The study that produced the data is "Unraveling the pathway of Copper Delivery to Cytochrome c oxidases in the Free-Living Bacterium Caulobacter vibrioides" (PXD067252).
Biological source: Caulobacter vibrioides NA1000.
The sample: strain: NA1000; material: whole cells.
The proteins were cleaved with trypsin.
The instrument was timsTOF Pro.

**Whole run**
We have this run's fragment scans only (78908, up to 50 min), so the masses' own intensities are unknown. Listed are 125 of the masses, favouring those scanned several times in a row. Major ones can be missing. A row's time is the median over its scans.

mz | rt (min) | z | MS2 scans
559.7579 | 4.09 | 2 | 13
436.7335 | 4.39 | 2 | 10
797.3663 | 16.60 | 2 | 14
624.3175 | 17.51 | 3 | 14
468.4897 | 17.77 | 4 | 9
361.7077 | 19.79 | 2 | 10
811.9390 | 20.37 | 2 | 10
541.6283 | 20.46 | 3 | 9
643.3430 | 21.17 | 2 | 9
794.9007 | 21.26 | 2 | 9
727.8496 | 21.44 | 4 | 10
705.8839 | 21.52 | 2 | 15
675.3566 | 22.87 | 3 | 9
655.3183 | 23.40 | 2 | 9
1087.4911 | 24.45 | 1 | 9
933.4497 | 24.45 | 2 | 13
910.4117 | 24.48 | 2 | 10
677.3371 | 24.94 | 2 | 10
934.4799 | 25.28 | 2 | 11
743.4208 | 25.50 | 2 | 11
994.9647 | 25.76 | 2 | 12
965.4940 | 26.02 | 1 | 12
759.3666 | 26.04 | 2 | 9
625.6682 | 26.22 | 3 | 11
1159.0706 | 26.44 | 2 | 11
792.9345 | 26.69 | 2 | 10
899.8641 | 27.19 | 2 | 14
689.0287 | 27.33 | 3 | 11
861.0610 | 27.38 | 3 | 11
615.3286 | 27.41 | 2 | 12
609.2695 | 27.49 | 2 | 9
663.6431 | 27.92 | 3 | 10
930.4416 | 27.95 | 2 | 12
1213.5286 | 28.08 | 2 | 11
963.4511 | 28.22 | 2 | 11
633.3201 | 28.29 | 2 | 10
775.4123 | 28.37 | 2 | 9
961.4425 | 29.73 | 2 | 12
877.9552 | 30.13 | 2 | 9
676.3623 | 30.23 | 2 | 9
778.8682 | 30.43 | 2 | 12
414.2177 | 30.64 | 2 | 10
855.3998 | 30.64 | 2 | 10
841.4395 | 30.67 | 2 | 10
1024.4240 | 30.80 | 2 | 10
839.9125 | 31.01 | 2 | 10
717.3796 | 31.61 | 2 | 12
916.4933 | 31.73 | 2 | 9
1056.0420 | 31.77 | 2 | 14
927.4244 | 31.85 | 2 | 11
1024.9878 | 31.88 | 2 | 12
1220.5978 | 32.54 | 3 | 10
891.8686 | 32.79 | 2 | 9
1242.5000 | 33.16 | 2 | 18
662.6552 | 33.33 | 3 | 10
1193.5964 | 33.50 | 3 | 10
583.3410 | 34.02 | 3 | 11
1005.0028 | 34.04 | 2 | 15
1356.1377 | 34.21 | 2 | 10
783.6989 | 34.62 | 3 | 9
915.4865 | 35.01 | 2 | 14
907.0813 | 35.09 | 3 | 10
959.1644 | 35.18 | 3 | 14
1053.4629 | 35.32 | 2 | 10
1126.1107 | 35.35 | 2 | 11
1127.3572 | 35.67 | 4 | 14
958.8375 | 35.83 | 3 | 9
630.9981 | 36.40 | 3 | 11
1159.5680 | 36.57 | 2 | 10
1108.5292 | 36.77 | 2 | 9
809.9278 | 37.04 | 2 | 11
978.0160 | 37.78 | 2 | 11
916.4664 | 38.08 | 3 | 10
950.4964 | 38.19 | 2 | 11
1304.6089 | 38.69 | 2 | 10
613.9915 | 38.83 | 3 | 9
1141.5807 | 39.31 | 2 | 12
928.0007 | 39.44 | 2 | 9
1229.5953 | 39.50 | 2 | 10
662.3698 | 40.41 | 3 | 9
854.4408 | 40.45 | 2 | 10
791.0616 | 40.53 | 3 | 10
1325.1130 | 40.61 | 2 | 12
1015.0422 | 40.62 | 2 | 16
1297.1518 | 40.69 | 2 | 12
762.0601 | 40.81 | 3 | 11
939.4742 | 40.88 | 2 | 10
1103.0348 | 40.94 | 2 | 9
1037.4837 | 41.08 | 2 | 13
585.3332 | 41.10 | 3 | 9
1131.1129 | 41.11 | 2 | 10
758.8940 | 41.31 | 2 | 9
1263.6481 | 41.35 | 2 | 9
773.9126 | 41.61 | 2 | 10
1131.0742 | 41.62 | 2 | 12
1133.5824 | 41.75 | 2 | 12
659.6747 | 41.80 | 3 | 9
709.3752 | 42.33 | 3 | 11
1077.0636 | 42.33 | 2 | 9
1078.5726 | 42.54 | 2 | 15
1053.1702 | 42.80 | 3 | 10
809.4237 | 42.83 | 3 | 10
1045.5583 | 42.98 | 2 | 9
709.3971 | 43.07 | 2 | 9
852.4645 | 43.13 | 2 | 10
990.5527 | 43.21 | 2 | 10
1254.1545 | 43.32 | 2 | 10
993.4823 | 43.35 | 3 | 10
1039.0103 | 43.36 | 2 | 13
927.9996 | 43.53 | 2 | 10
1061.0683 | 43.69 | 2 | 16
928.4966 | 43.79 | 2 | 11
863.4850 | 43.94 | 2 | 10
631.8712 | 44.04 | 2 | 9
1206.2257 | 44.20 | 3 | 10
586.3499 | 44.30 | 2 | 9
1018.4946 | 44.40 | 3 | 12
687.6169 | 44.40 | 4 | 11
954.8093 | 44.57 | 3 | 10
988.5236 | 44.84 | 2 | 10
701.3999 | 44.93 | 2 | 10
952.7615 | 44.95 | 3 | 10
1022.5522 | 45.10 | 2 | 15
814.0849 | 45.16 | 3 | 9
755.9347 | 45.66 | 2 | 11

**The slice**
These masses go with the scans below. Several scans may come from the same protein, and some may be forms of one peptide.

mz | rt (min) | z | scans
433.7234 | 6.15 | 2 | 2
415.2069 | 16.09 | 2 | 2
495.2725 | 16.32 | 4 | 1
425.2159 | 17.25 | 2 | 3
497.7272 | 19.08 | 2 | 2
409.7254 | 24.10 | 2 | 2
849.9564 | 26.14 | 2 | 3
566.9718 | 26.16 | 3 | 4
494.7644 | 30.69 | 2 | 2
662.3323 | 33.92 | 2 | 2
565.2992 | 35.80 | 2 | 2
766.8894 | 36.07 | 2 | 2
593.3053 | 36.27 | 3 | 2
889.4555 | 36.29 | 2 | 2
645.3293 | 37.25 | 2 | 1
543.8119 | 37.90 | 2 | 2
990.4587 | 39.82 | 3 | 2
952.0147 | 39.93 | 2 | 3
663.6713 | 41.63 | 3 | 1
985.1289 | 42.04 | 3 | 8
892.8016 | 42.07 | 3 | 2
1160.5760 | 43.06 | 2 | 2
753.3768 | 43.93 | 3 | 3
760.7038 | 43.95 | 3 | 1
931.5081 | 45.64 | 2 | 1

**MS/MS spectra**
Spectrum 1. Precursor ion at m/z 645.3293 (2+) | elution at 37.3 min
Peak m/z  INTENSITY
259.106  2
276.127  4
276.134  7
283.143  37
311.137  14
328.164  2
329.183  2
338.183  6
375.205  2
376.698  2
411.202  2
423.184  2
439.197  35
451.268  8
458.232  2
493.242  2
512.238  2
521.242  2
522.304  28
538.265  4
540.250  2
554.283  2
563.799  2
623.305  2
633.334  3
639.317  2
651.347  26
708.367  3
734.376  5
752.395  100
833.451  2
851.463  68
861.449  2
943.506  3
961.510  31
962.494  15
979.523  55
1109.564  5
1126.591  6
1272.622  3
Proposed sequence: YFQVTEALYR (99%)
Protein: Thiol:disulfide interchange protein dsbA (CCNA_00379, A0A0H3C562)
Peak identities: int FQ (276.134), a2 (283.143), b2 (311.137), int QVT (329.183), y2 (338.183), int FQV (375.205), y6(2+) (376.698), a3 (411.202), b3 (439.197), y3 (451.268), b4-NH3 (521.242), y4 (522.304), b4 (538.265), y9(2+) (563.799), y5-H2O (633.334), b5 (639.317), y5 (651.347), y6 (752.395), y7-H2O (833.451), y7 (851.463), y8-H2O (961.510), y8-NH3 (962.494), y8 (979.523), y9-NH3 (1109.564), y9 (1126.591)

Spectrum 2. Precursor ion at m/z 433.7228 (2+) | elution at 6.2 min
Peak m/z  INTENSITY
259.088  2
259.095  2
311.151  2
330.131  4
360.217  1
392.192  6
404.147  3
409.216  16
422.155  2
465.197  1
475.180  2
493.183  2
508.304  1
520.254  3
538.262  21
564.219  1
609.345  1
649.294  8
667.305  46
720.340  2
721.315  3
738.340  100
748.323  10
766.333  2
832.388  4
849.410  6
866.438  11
Proposed sequence: KAEEYAR (99%)
Protein: 1-deoxy-D-xylulose-5-phosphate synthase (dxs, B8GXC4)
Peak identities: b5(2+) (311.151), int AEE (330.131), y3-NH3 (392.192), int EEY-H2O (404.147), y3 (409.216), int EEY (422.155), y4-H2O (520.254), y4 (538.262), y5-H2O (649.294), y5 (667.305), y6-NH3 (721.315), y6 (738.340), p (866.438)

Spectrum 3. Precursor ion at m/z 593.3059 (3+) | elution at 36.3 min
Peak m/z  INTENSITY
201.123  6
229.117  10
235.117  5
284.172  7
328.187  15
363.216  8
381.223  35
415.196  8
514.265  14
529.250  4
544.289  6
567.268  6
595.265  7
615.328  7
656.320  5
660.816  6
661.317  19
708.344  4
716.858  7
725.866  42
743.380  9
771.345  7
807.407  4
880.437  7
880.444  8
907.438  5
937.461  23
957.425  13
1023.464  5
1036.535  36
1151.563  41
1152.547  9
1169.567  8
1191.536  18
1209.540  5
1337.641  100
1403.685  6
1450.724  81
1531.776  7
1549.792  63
Proposed sequence: DIVIWDVGHQAYPHK (99%)
Protein: 1-deoxy-D-xylulose-5-phosphate synthase (dxs, B8GXC4)
Peak identities: a2 (201.123), b2 (229.117), int PH (235.117), y2 (284.172), b3 (328.187), y3-H2O (363.216), y3 (381.223), int IWD (415.196), int VIWD (514.265), y4 (544.289), y5 (615.328), y11-NH3(2+) (660.816), y12-H2O(2+) (716.858), y12(2+) (725.866), y6 (743.380), y7 (880.444), y8 (937.461), y9 (1036.535), y10 (1151.563), y11 (1337.641), y12 (1450.724), y13-H2O (1531.776), y13 (1549.792)

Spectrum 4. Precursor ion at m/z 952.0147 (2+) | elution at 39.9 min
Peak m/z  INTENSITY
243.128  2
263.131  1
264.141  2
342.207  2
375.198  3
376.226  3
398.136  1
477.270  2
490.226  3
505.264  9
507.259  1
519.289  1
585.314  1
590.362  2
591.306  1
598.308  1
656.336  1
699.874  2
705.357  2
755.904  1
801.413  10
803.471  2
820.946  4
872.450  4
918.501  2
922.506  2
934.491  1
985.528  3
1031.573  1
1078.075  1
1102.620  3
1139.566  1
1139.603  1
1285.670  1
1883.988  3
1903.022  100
Proposed sequence: YVIELGKDLAPLTDAER (99%)
Protein: Cysteine desulfurase subunit SufE (sufE, A0A0H3C7C1)
Peak identities: y3 (375.198), b3 (376.226), a4 (477.270), y4 (490.226), b4 (505.264), y13(2+) (699.874), b14-H2O(2+) (755.904), y7 (801.413), b7 (803.471), y15(2+) (820.946), y8 (872.450), b8 (918.501), y9 (985.528), b9 (1031.573), b10 (1102.620), y12 (1285.670), p (1903.022)

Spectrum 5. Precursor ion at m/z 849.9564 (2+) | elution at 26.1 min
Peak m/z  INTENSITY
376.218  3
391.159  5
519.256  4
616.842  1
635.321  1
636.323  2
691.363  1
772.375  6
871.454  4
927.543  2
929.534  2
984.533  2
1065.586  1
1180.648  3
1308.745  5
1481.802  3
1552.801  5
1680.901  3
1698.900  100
Proposed sequence: AFGDKPVLVHC[Carbamidomethyl]VTQK (99%)
Protein: 1-deoxy-D-xylulose-5-phosphate synthase (dxs, B8GXC4)
Peak identities: y3 (376.218), b4 (391.159), b5 (519.256), y5 (635.321), y6 (772.375), y7 (871.454), b9 (927.543), y8 (984.533), y9-H2O (1065.586), y10 (1180.648), y11 (1308.745), b14 (1552.801), p (1698.900)

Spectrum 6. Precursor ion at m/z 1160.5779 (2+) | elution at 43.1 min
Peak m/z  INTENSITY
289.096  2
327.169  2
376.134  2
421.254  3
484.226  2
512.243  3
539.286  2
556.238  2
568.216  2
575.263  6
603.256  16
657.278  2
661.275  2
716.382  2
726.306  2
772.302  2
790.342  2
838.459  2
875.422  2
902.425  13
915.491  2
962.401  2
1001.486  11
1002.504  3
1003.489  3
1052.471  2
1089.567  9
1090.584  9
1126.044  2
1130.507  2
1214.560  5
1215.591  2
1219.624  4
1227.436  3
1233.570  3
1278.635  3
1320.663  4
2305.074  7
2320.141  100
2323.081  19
Proposed sequence: GC[Carbamidomethyl]ASQVWLVTEPQADGSIVFR (90%)
Protein: Cysteine desulfurase subunit SufE (sufE, A0A0H3C7C1)
Peak identities: b3 (289.096), b4 (376.134), y3 (421.254), int PQADGS (556.238), a6 (575.263), b6 (603.256), b7-NH3 (772.302), b8 (902.425), b9 (1001.486), y10 (1089.567), b11-NH3 (1214.560), p (2320.141)

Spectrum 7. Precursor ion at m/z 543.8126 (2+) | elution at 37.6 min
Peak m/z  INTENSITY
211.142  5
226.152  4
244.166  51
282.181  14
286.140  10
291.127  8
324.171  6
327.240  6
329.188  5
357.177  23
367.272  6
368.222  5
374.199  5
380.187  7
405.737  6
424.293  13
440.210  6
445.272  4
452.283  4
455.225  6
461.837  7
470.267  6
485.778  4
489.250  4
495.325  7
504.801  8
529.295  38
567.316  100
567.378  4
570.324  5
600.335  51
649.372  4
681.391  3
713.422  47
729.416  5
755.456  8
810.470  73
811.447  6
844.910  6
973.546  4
Proposed sequence: LYPLAGLDPK (99%)
Protein: DUF885 domain-containing protein (CCNA_03382, A0A0H3CCY9)
Peak identities: int PL (211.142), y2 (244.166), int PLA (282.181), int GLD (286.140), int AGLD (357.177), y8(2+) (405.737), int PLAGL (452.283), y5 (529.295), int PLAGLD (567.316), y6 (600.335), y7 (713.422), y8 (810.470), y9 (973.546)

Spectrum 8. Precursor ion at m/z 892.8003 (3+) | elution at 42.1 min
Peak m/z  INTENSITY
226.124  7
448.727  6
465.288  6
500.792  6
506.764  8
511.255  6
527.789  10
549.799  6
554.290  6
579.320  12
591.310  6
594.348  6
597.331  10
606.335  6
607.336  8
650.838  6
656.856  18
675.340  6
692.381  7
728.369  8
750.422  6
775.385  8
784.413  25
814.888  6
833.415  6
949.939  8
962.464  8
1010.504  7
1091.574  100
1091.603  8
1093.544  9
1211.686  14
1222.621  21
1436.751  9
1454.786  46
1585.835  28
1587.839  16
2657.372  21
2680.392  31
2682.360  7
Proposed sequence: QAEKDDKIVAITAAMPSGTGLDLFGK (90%)
Protein: 1-deoxy-D-xylulose-5-phosphate synthase (dxs, B8GXC4)
Peak identities: b10(2+) (549.799), y5 (579.320), b11-H2O(2+) (597.331), b11(2+) (606.335), b12(2+) (656.856), b13(2+) (692.381), b15-H2O(2+) (784.413), b16-NH3(2+) (833.415), b9-NH3 (1010.504), y11 (1091.574), b11 (1211.686), y12 (1222.621), b14-H2O (1436.751), b14 (1454.786), b15 (1585.835)

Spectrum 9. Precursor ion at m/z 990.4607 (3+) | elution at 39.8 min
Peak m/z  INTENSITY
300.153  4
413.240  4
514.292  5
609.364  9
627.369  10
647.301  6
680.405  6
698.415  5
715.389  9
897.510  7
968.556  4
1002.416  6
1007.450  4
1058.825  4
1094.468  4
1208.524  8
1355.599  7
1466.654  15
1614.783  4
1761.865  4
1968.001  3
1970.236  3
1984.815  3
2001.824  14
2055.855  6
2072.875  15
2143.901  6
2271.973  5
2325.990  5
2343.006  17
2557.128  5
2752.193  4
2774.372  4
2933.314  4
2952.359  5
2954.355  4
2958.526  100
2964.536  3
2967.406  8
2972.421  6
Proposed sequence: GELLTIAQAAGM[Oxidation]NEAQFNSC[Carbamidomethyl]LSDENAAK (99%)
Protein: Thiol:disulfide interchange protein dsbA (CCNA_00379, A0A0H3C562)
Peak identities: b3 (300.153), b4 (413.240), b5 (514.292), b6-H2O (609.364), b6 (627.369), y6 (647.301), b7-H2O (680.405), b7 (698.415), b9 (897.510), b10 (968.556), y9 (1007.450), y10 (1094.468), y11 (1208.524), y12 (1355.599), b16 (1614.783), b17 (1761.865), y18-NH3 (1984.815), y18 (2001.824), y19-NH3 (2055.855), y19 (2072.875), y20 (2143.901), y21 (2271.973), y22-NH3 (2325.990), y22 (2343.006), y24 (2557.128), b26 (2752.193)

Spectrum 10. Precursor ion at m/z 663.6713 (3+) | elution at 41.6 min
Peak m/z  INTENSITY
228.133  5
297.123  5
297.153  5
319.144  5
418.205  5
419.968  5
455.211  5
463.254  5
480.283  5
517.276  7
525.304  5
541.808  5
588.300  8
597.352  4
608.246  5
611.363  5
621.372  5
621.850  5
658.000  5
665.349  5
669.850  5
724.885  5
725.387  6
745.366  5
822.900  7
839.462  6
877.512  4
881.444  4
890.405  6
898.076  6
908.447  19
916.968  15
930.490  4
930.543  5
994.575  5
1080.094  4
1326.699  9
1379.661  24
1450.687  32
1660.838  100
Proposed sequence: GVATPIAALTADAFDEDRR (90%)
Protein: histidine kinase (shkA, A0A0H3C5A3)
Peak identities: b3 (228.133), p-NH3(3+) (658.000), b10-H2O (877.512), y16(2+) (881.444), y7-H2O (890.405), y17-NH3(2+) (908.447), y17(2+) (916.968), y12 (1379.661), y13 (1450.687), y15 (1660.838)

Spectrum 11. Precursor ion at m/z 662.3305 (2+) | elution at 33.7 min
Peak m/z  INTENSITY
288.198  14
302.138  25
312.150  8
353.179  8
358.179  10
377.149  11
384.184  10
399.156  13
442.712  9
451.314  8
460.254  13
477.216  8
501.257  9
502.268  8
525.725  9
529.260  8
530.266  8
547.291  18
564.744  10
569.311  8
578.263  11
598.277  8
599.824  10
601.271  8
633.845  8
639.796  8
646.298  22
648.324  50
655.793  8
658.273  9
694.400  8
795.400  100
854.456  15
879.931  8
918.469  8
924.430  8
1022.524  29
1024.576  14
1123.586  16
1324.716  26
Proposed sequence: AQ[Deamidated]TNIFTSGDIR (95%)
Protein: Thiol:disulfide interchange protein dsbA (CCNA_00379, A0A0H3C562)
Peak identities: y2 (288.198), b3 (302.138), b4-NH3 (399.156), y4 (460.254), b5 (529.260), y5-NH3 (530.266), y5 (547.291), y6 (648.324), y7 (795.400), y9 (1022.524), y10 (1123.586)

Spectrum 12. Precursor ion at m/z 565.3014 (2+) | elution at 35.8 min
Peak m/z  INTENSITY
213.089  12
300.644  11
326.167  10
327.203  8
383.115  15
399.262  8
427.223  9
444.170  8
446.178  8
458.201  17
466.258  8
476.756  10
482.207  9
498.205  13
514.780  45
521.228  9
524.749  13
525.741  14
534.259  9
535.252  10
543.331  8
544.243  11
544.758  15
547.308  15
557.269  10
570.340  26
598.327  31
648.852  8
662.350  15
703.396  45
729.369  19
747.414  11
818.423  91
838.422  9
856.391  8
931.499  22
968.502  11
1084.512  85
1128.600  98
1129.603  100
Proposed sequence: TPLN[Deamidated]GVLGMAR (90%)
Protein: histidine kinase (shkA, A0A0H3C5A3)
Peak identities: int GVLG (327.203), b4 (427.223), y9(2+) (466.258), y10(2+) (514.780), y5 (547.308), y7 (703.396), y8 (818.423), y9 (931.499), p (1129.603)

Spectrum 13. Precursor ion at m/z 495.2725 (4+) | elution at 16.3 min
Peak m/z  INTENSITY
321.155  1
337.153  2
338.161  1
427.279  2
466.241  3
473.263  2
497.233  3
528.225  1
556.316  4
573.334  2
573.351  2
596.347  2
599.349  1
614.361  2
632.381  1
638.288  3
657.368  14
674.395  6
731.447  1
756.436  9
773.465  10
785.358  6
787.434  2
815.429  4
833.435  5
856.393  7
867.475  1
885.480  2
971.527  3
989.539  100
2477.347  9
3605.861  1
Proposed sequence: no confident match

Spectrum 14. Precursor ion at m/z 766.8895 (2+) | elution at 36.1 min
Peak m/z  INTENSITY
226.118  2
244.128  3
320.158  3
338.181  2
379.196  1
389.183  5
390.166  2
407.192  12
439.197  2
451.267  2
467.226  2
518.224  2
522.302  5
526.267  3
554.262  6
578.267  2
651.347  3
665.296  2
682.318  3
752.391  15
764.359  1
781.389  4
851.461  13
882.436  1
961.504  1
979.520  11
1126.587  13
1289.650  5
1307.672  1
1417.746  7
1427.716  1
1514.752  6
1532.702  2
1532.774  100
Compared with scan 1, this peptide measures about 243.12 Da heavier. Shared peaks include scan 1's y2, y3, y4, y5, y6, y7, y8 and y9. Moved by the same mass: scan 1's b2 to 554.262 (b4 here), b3 to 682.318 (b5 here), b4 to 781.389 (b6 here), b5 to 882.436 (b7 here).
Proposed sequence: DKYFQVTEALYR (99%)
Protein: Thiol:disulfide interchange protein dsbA (CCNA_00379, A0A0H3C562)
Peak identities: b2-H2O (226.118), b2 (244.128), y2 (338.181), a3 (379.196), b3-H2O (389.183), b3-NH3 (390.166), b3 (407.192), int YFQ (439.197), y3 (451.267), y4 (522.302), a4 (526.267), b4 (554.262), y5 (651.347), b5-NH3 (665.296), b5 (682.318), y6 (752.391), b6-NH3 (764.359), b6 (781.389), y7 (851.461), b7 (882.436), y8-H2O (961.504), y8 (979.520), y9 (1126.587), y10 (1289.650), y11 (1417.746), p (1532.774)

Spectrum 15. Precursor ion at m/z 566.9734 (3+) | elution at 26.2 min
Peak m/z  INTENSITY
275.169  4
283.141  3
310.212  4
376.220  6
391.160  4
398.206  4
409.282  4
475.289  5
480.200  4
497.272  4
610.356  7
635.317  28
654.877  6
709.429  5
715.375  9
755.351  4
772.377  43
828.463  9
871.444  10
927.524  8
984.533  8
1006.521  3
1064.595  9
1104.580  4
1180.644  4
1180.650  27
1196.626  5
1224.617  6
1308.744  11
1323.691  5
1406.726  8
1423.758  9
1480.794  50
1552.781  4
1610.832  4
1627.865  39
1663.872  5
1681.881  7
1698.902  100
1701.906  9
Same neutral mass as scan 5, in a different charge state and at about the same time. The peaks in common include scan 5's b14, y3, y5, y6, y7, y8, y10 and y11.
Proposed sequence: AFGDKPVLVHC[Carbamidomethyl]VTQK (99%)
Protein: 1-deoxy-D-xylulose-5-phosphate synthase (dxs, B8GXC4)
Peak identities: y2 (275.169), int PVL (310.212), y3 (376.220), b4 (391.160), int GDKP (398.206), int PVLV (409.282), y4 (475.289), y5 (635.317), y11(2+) (654.877), b7 (715.375), y6-NH3 (755.351), y6 (772.377), b8 (828.463), y7 (871.444), b9 (927.524), y8 (984.533), b10 (1064.595), y10 (1180.650), a11 (1196.626), b11 (1224.617), y11 (1308.744), b12 (1323.691), b13-H2O (1406.726), y12 (1423.758), y13 (1480.794), b14 (1552.781), y14-NH3 (1610.832), y14 (1627.865), p (1698.902)

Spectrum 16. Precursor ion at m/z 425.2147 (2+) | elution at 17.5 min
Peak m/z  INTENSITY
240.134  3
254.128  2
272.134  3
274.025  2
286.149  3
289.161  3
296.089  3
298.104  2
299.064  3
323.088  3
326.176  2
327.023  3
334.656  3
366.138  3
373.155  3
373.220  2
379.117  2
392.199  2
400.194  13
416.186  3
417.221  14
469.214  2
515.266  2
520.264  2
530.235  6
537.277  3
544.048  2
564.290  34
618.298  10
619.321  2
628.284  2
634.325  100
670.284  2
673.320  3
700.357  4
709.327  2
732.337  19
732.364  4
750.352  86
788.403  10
Proposed sequence: VDAFQNR (95%)
Protein: DUF885 domain-containing protein (CCNA_03382, A0A0H3CCY9)
Peak identities: y2-NH3 (272.134), y2 (289.161), y3-NH3 (400.194), y3 (417.221), y4 (564.290), y5-NH3 (618.298), y6-H2O (732.337), y6 (750.352)

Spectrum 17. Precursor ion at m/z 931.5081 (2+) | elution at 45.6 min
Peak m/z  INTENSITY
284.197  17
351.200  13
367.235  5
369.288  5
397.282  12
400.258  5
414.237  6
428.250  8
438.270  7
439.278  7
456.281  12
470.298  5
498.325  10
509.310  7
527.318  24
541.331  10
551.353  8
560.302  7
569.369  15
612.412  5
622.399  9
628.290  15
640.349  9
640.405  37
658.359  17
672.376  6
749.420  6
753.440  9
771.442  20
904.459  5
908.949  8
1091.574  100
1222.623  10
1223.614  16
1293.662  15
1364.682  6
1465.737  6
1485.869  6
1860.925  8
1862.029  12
Against scan 8, this peptide measures about 814.38 Da lighter. The peaks in common include that scan's y11 and y12. Moved by the same mass: scan 8's b14 to 640.405 (b7 here), b15 to 771.442 (b8 here).
Proposed sequence: IVAITAAMPSGTGLDLFGK (90%)
Protein: 1-deoxy-D-xylulose-5-phosphate synthase (dxs, B8GXC4)
Peak identities: b3 (284.197), y3 (351.200), a4 (369.288), b4 (397.282), b5 (498.325), b6-H2O (551.353), b6 (569.369), a7 (612.412), b7-H2O (622.399), b7 (640.405), y7 (749.420), b8-H2O (753.440), b8 (771.442), y11 (1091.574), y12 (1222.623), y13 (1293.662), y14 (1364.682), y15 (1465.737)

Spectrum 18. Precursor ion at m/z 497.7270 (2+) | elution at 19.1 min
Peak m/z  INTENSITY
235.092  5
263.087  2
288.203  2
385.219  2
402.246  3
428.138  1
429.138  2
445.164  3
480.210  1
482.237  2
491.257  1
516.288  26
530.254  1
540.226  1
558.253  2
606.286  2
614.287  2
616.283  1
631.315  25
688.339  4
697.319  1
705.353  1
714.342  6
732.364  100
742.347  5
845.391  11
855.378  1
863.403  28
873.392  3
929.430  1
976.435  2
Proposed sequence: MMTDNNIR (99%)
Protein: Thiol:disulfide interchange protein dsbA (CCNA_00379, A0A0H3C562)
Peak identities: a2 (235.092), b2 (263.087), y2 (288.203), y3-NH3 (385.219), y3 (402.246), y4 (516.288), y5-NH3 (614.287), y5 (631.315), y6 (732.364), y7-H2O (845.391), y7 (863.403)

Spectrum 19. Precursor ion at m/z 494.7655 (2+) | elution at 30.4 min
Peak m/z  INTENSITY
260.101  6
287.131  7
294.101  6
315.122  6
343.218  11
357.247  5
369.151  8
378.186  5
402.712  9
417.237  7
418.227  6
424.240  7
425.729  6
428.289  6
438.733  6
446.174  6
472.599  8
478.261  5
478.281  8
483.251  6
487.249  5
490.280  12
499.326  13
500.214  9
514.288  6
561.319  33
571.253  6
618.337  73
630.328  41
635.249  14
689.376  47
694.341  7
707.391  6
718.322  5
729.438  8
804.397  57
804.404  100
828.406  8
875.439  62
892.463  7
Proposed sequence: LAN[Deamidated]AGAMLAR (99%)
Protein: Thiol:disulfide interchange protein dsbA (CCNA_00379, A0A0H3C562)
Peak identities: y4 (490.280), y5 (561.319), y6 (618.337), y7 (689.376), y8 (804.404), y9 (875.439)

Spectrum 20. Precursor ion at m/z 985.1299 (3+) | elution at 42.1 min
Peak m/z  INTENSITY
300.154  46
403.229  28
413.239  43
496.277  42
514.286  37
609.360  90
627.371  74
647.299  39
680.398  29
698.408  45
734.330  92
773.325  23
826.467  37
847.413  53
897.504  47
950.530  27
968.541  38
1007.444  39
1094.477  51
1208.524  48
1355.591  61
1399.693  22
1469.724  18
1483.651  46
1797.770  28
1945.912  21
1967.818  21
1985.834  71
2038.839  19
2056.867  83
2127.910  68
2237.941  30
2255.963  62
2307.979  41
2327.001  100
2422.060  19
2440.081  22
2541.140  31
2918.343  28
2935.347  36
Relative to scan 9, the neutral mass is about 15.99 Da lighter. Shared peaks include that scan's b7, b9, b10, y6, y9, y10, y11 and y12. Moved by the same mass: that scan's y18 to 1985.834, y19 to 2056.867, y20 to 2127.910, y21 to 2255.963, y22 to 2327.001.
Proposed sequence: GELLTIAQAAGMNEAQFNSC[Carbamidomethyl]LSDENAAK (99%)
Protein: Thiol:disulfide interchange protein dsbA (CCNA_00379, A0A0H3C562)
Peak identities: b3 (300.154), y4 (403.229), b4 (413.239), b5-H2O (496.277), b5 (514.286), b6-H2O (609.360), b6 (627.371), y6 (647.299), b7-H2O (680.398), b7 (698.408), y7 (734.330), b8 (826.467), y8 (847.413), b9 (897.504), b10-H2O (950.530), b10 (968.541), y9 (1007.444), y10 (1094.477), y11 (1208.524), y12 (1355.591), b14 (1399.693), y13 (1483.651), y16 (1797.770), y18-H2O (1967.818), y18 (1985.834), y19 (2056.867), y20 (2127.910), y21-H2O (2237.941), y21 (2255.963), y22 (2327.001), y23 (2440.081), y24 (2541.140)

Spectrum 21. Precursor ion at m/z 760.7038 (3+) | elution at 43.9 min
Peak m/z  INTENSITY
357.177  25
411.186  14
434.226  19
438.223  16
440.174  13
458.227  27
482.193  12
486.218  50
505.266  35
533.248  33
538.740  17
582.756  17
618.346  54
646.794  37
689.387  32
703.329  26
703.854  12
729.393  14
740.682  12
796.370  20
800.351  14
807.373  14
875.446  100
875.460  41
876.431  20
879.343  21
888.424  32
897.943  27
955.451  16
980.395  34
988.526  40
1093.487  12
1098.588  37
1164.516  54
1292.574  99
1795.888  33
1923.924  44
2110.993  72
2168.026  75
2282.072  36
Proposed sequence: LGGEEGGEQTLAQLDAAIAEASK plus a sodium ion in place of a proton (+21.982 Da), site not determined (90%)
Protein: Thiol:disulfide interchange protein dsbA (CCNA_00379, A0A0H3C562)
Peak identities: b4 (357.177), y4 (434.226), y9(2+) (438.223), a5 (458.227), b5 (486.218), y5 (505.266), y6 (618.346), y7 (689.387), y9 (875.446), b9 (879.343), y18(2+) (897.943), b10 (980.395), y10 (988.526), b11 (1093.487), y11-H2O (1098.588), b12 (1164.516), b13 (1292.574), y19 (1923.924)

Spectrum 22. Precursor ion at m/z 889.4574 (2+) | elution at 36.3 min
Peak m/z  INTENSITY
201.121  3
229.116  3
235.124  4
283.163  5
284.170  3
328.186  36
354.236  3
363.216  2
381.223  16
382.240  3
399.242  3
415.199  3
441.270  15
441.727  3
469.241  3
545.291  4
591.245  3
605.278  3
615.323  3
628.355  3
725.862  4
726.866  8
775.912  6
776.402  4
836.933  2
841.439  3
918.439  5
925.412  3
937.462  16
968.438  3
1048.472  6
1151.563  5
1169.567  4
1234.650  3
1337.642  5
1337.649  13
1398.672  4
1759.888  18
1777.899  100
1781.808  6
The same neutral mass as scan 3, in a different charge state and at about the same time. Recurring here: scan 3's b3, y2, y3, y5, y8, y10, y11 and y12(2+).
Proposed sequence: DIVIWDVGHQAYPHK (99%)
Protein: 1-deoxy-D-xylulose-5-phosphate synthase (dxs, B8GXC4)
Peak identities: a2 (201.121), b2 (229.116), y2 (284.170), b3 (328.186), y3 (381.223), int IWD (415.199), b4 (441.270), y5 (615.323), y12(2+) (725.862), b7 (841.439), y8 (937.462), y10 (1151.563), y11 (1337.642), p (1777.899)

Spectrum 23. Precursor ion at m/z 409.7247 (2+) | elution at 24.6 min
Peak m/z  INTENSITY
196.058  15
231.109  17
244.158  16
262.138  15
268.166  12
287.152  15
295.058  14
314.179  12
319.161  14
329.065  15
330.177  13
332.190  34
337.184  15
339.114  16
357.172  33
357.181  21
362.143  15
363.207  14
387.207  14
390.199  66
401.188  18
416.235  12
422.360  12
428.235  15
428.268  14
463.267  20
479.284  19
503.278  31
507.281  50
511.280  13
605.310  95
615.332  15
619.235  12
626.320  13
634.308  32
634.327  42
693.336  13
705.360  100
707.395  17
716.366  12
Proposed sequence: LAMIAGDK (99%)
Protein: DUF885 domain-containing protein (CCNA_03382, A0A0H3CCY9)
Peak identities: y2 (262.138), y3 (319.161), int AMIA (387.207), y4 (390.199), y5 (503.278), y6 (634.327), y7 (705.360)

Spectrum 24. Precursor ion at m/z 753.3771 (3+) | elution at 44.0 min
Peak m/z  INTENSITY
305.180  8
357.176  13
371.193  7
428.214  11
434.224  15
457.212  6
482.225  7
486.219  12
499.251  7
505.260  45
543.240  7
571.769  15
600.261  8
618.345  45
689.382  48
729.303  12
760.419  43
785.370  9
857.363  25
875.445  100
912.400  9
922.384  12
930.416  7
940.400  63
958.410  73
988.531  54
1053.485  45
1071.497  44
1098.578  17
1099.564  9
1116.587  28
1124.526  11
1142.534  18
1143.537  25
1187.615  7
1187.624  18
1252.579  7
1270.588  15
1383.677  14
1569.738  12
Compared with scan 21, the neutral mass is about 21.98 Da lighter. The peaks in common include that scan's b4, b5, y4, y5, y6, y7, y9 and y10. Moved by the same mass: that scan's b9 to 857.363, b10 to 958.410, b11 to 1071.497, b12 to 1142.534, b13 to 1270.588.
Proposed sequence: LGGEEGGEQTLAQLDAAIAEASK (99%)
Protein: Thiol:disulfide interchange protein dsbA (CCNA_00379, A0A0H3C562)
Peak identities: y3 (305.180), b4 (357.176), int LDAA (371.193), int AQLD (428.214), y4 (434.224), b5 (486.219), y5 (505.260), b6 (543.240), b7 (600.261), y6 (618.345), y7 (689.382), b8 (729.303), y8 (760.419), b9 (857.363), y9 (875.445), a10 (930.416), b10-H2O (940.400), b10 (958.410), y10 (988.531), b11-H2O (1053.485), b11 (1071.497), y11-H2O (1098.578), y11-NH3 (1099.564), y11 (1116.587), b12-H2O (1124.526), b12 (1142.534), b12 M+1 (1143.537), y12 (1187.624), b13-H2O (1252.579), b13 (1270.588), b14 (1383.677), b16 (1569.738)

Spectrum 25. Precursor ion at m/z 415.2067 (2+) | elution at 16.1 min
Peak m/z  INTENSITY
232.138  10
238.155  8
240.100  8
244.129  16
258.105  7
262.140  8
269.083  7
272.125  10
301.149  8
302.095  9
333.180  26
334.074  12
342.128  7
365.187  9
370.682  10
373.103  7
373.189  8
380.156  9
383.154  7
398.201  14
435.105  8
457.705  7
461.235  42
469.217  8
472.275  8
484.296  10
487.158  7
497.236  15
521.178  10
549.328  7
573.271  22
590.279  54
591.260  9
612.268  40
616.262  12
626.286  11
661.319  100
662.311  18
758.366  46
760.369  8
Proposed sequence: APAEGAADK (99%)
Protein: 1-deoxy-D-xylulose-5-phosphate synthase (dxs, B8GXC4)
Peak identities: y2-H2O (244.129), y2 (262.140), y3 (333.180), y8-H2O(2+) (370.682), y5 (461.235), b6 (497.236), y6 (590.279), y7 (661.319), y8 (758.366)

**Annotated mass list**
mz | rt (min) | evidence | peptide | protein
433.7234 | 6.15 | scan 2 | KAEEYAR | dxs
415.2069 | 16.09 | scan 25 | APAEGAADK | dxs
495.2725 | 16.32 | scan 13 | unknown | -
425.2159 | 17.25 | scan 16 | VDAFQNR | DUF885 domain-containing protein (A0A0H3CCY9)
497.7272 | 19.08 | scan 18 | MMTDNNIR | Thiol:disulfide interchange protein dsbA (A0A0H3C562)
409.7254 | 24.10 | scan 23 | LAMIAGDK | DUF885 domain-containing protein (A0A0H3CCY9)
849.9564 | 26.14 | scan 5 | AFGDKPVLVHC[Carbamidomethyl]VTQK | dxs
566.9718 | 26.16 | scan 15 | AFGDKPVLVHC[Carbamidomethyl]VTQK | dxs
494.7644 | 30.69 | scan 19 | LAN[Deamidated]AGAMLAR | Thiol:disulfide interchange protein dsbA (A0A0H3C562)
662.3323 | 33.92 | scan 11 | AQ[Deamidated]TNIFTSGDIR | Thiol:disulfide interchange protein dsbA (A0A0H3C562)
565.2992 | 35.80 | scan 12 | TPLN[Deamidated]GVLGMAR | shkA
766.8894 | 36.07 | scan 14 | DKYFQVTEALYR | Thiol:disulfide interchange protein dsbA (A0A0H3C562)
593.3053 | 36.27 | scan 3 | DIVIWDVGHQAYPHK | dxs
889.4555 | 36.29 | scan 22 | DIVIWDVGHQAYPHK | dxs
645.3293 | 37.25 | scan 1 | YFQVTEALYR | Thiol:disulfide interchange protein dsbA (A0A0H3C562)
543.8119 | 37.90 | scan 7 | LYPLAGLDPK | DUF885 domain-containing protein (A0A0H3CCY9)
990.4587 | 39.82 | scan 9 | GELLTIAQAAGM[Oxidation]NEAQFNSC[Carbamidomethyl]LSDENAAK | Thiol:disulfide interchange protein dsbA (A0A0H3C562)
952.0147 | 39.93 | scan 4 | YVIELGKDLAPLTDAER | sufE
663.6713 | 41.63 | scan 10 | GVATPIAALTADAFDEDRR | shkA
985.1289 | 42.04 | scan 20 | GELLTIAQAAGMNEAQFNSC[Carbamidomethyl]LSDENAAK | Thiol:disulfide interchange protein dsbA (A0A0H3C562)
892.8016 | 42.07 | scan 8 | QAEKDDKIVAITAAMPSGTGLDLFGK | dxs
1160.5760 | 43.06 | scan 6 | GC[Carbamidomethyl]ASQVWLVTEPQADGSIVFR | sufE
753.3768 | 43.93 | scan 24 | LGGEEGGEQTLAQLDAAIAEASK | Thiol:disulfide interchange protein dsbA (A0A0H3C562)
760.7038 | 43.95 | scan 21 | LGGEEGGEQTLAQLDAAIAEASK with a sodium ion in place of a proton (+21.982 Da) (unlocalised) | Thiol:disulfide interchange protein dsbA (A0A0H3C562)
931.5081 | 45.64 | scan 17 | IVAITAAMPSGTGLDLFGK | dxs

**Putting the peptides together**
- Scans 1, 9, 11, 14, 18, 19, 20, 21 and 24: 7 peptides of Thiol:disulfide interchange protein dsbA (CCNA_00379, A0A0H3C562). These scans cover residues 90-99, 104-155, 163-170 and 182-204 of its 204 residues.
- Scans 2, 3, 5, 8, 15, 17, 22 and 25: 6 peptides of 1-deoxy-D-xylulose-5-phosphate synthase (dxs, B8GXC4). These scans cover residues 69-83, 226-232, 269-283, 288-296 and 331-356 of its 640 residues.
- Scans 4 and 6: 2 peptides of Cysteine desulfurase subunit SufE (sufE, A0A0H3C7C1). These scans cover residues 28-44 and 52-72 of its 141 residues.
- Scans 7, 16 and 23: 3 peptides of DUF885 domain-containing protein (CCNA_03382, A0A0H3CCY9). These scans cover residues 117-124, 168-174 and 316-325 of its 433 residues.
- Scans 10 and 12: 2 peptides of histidine kinase (shkA, A0A0H3C5A3). These scans cover residues 27-37 and 449-467 of its 514 residues.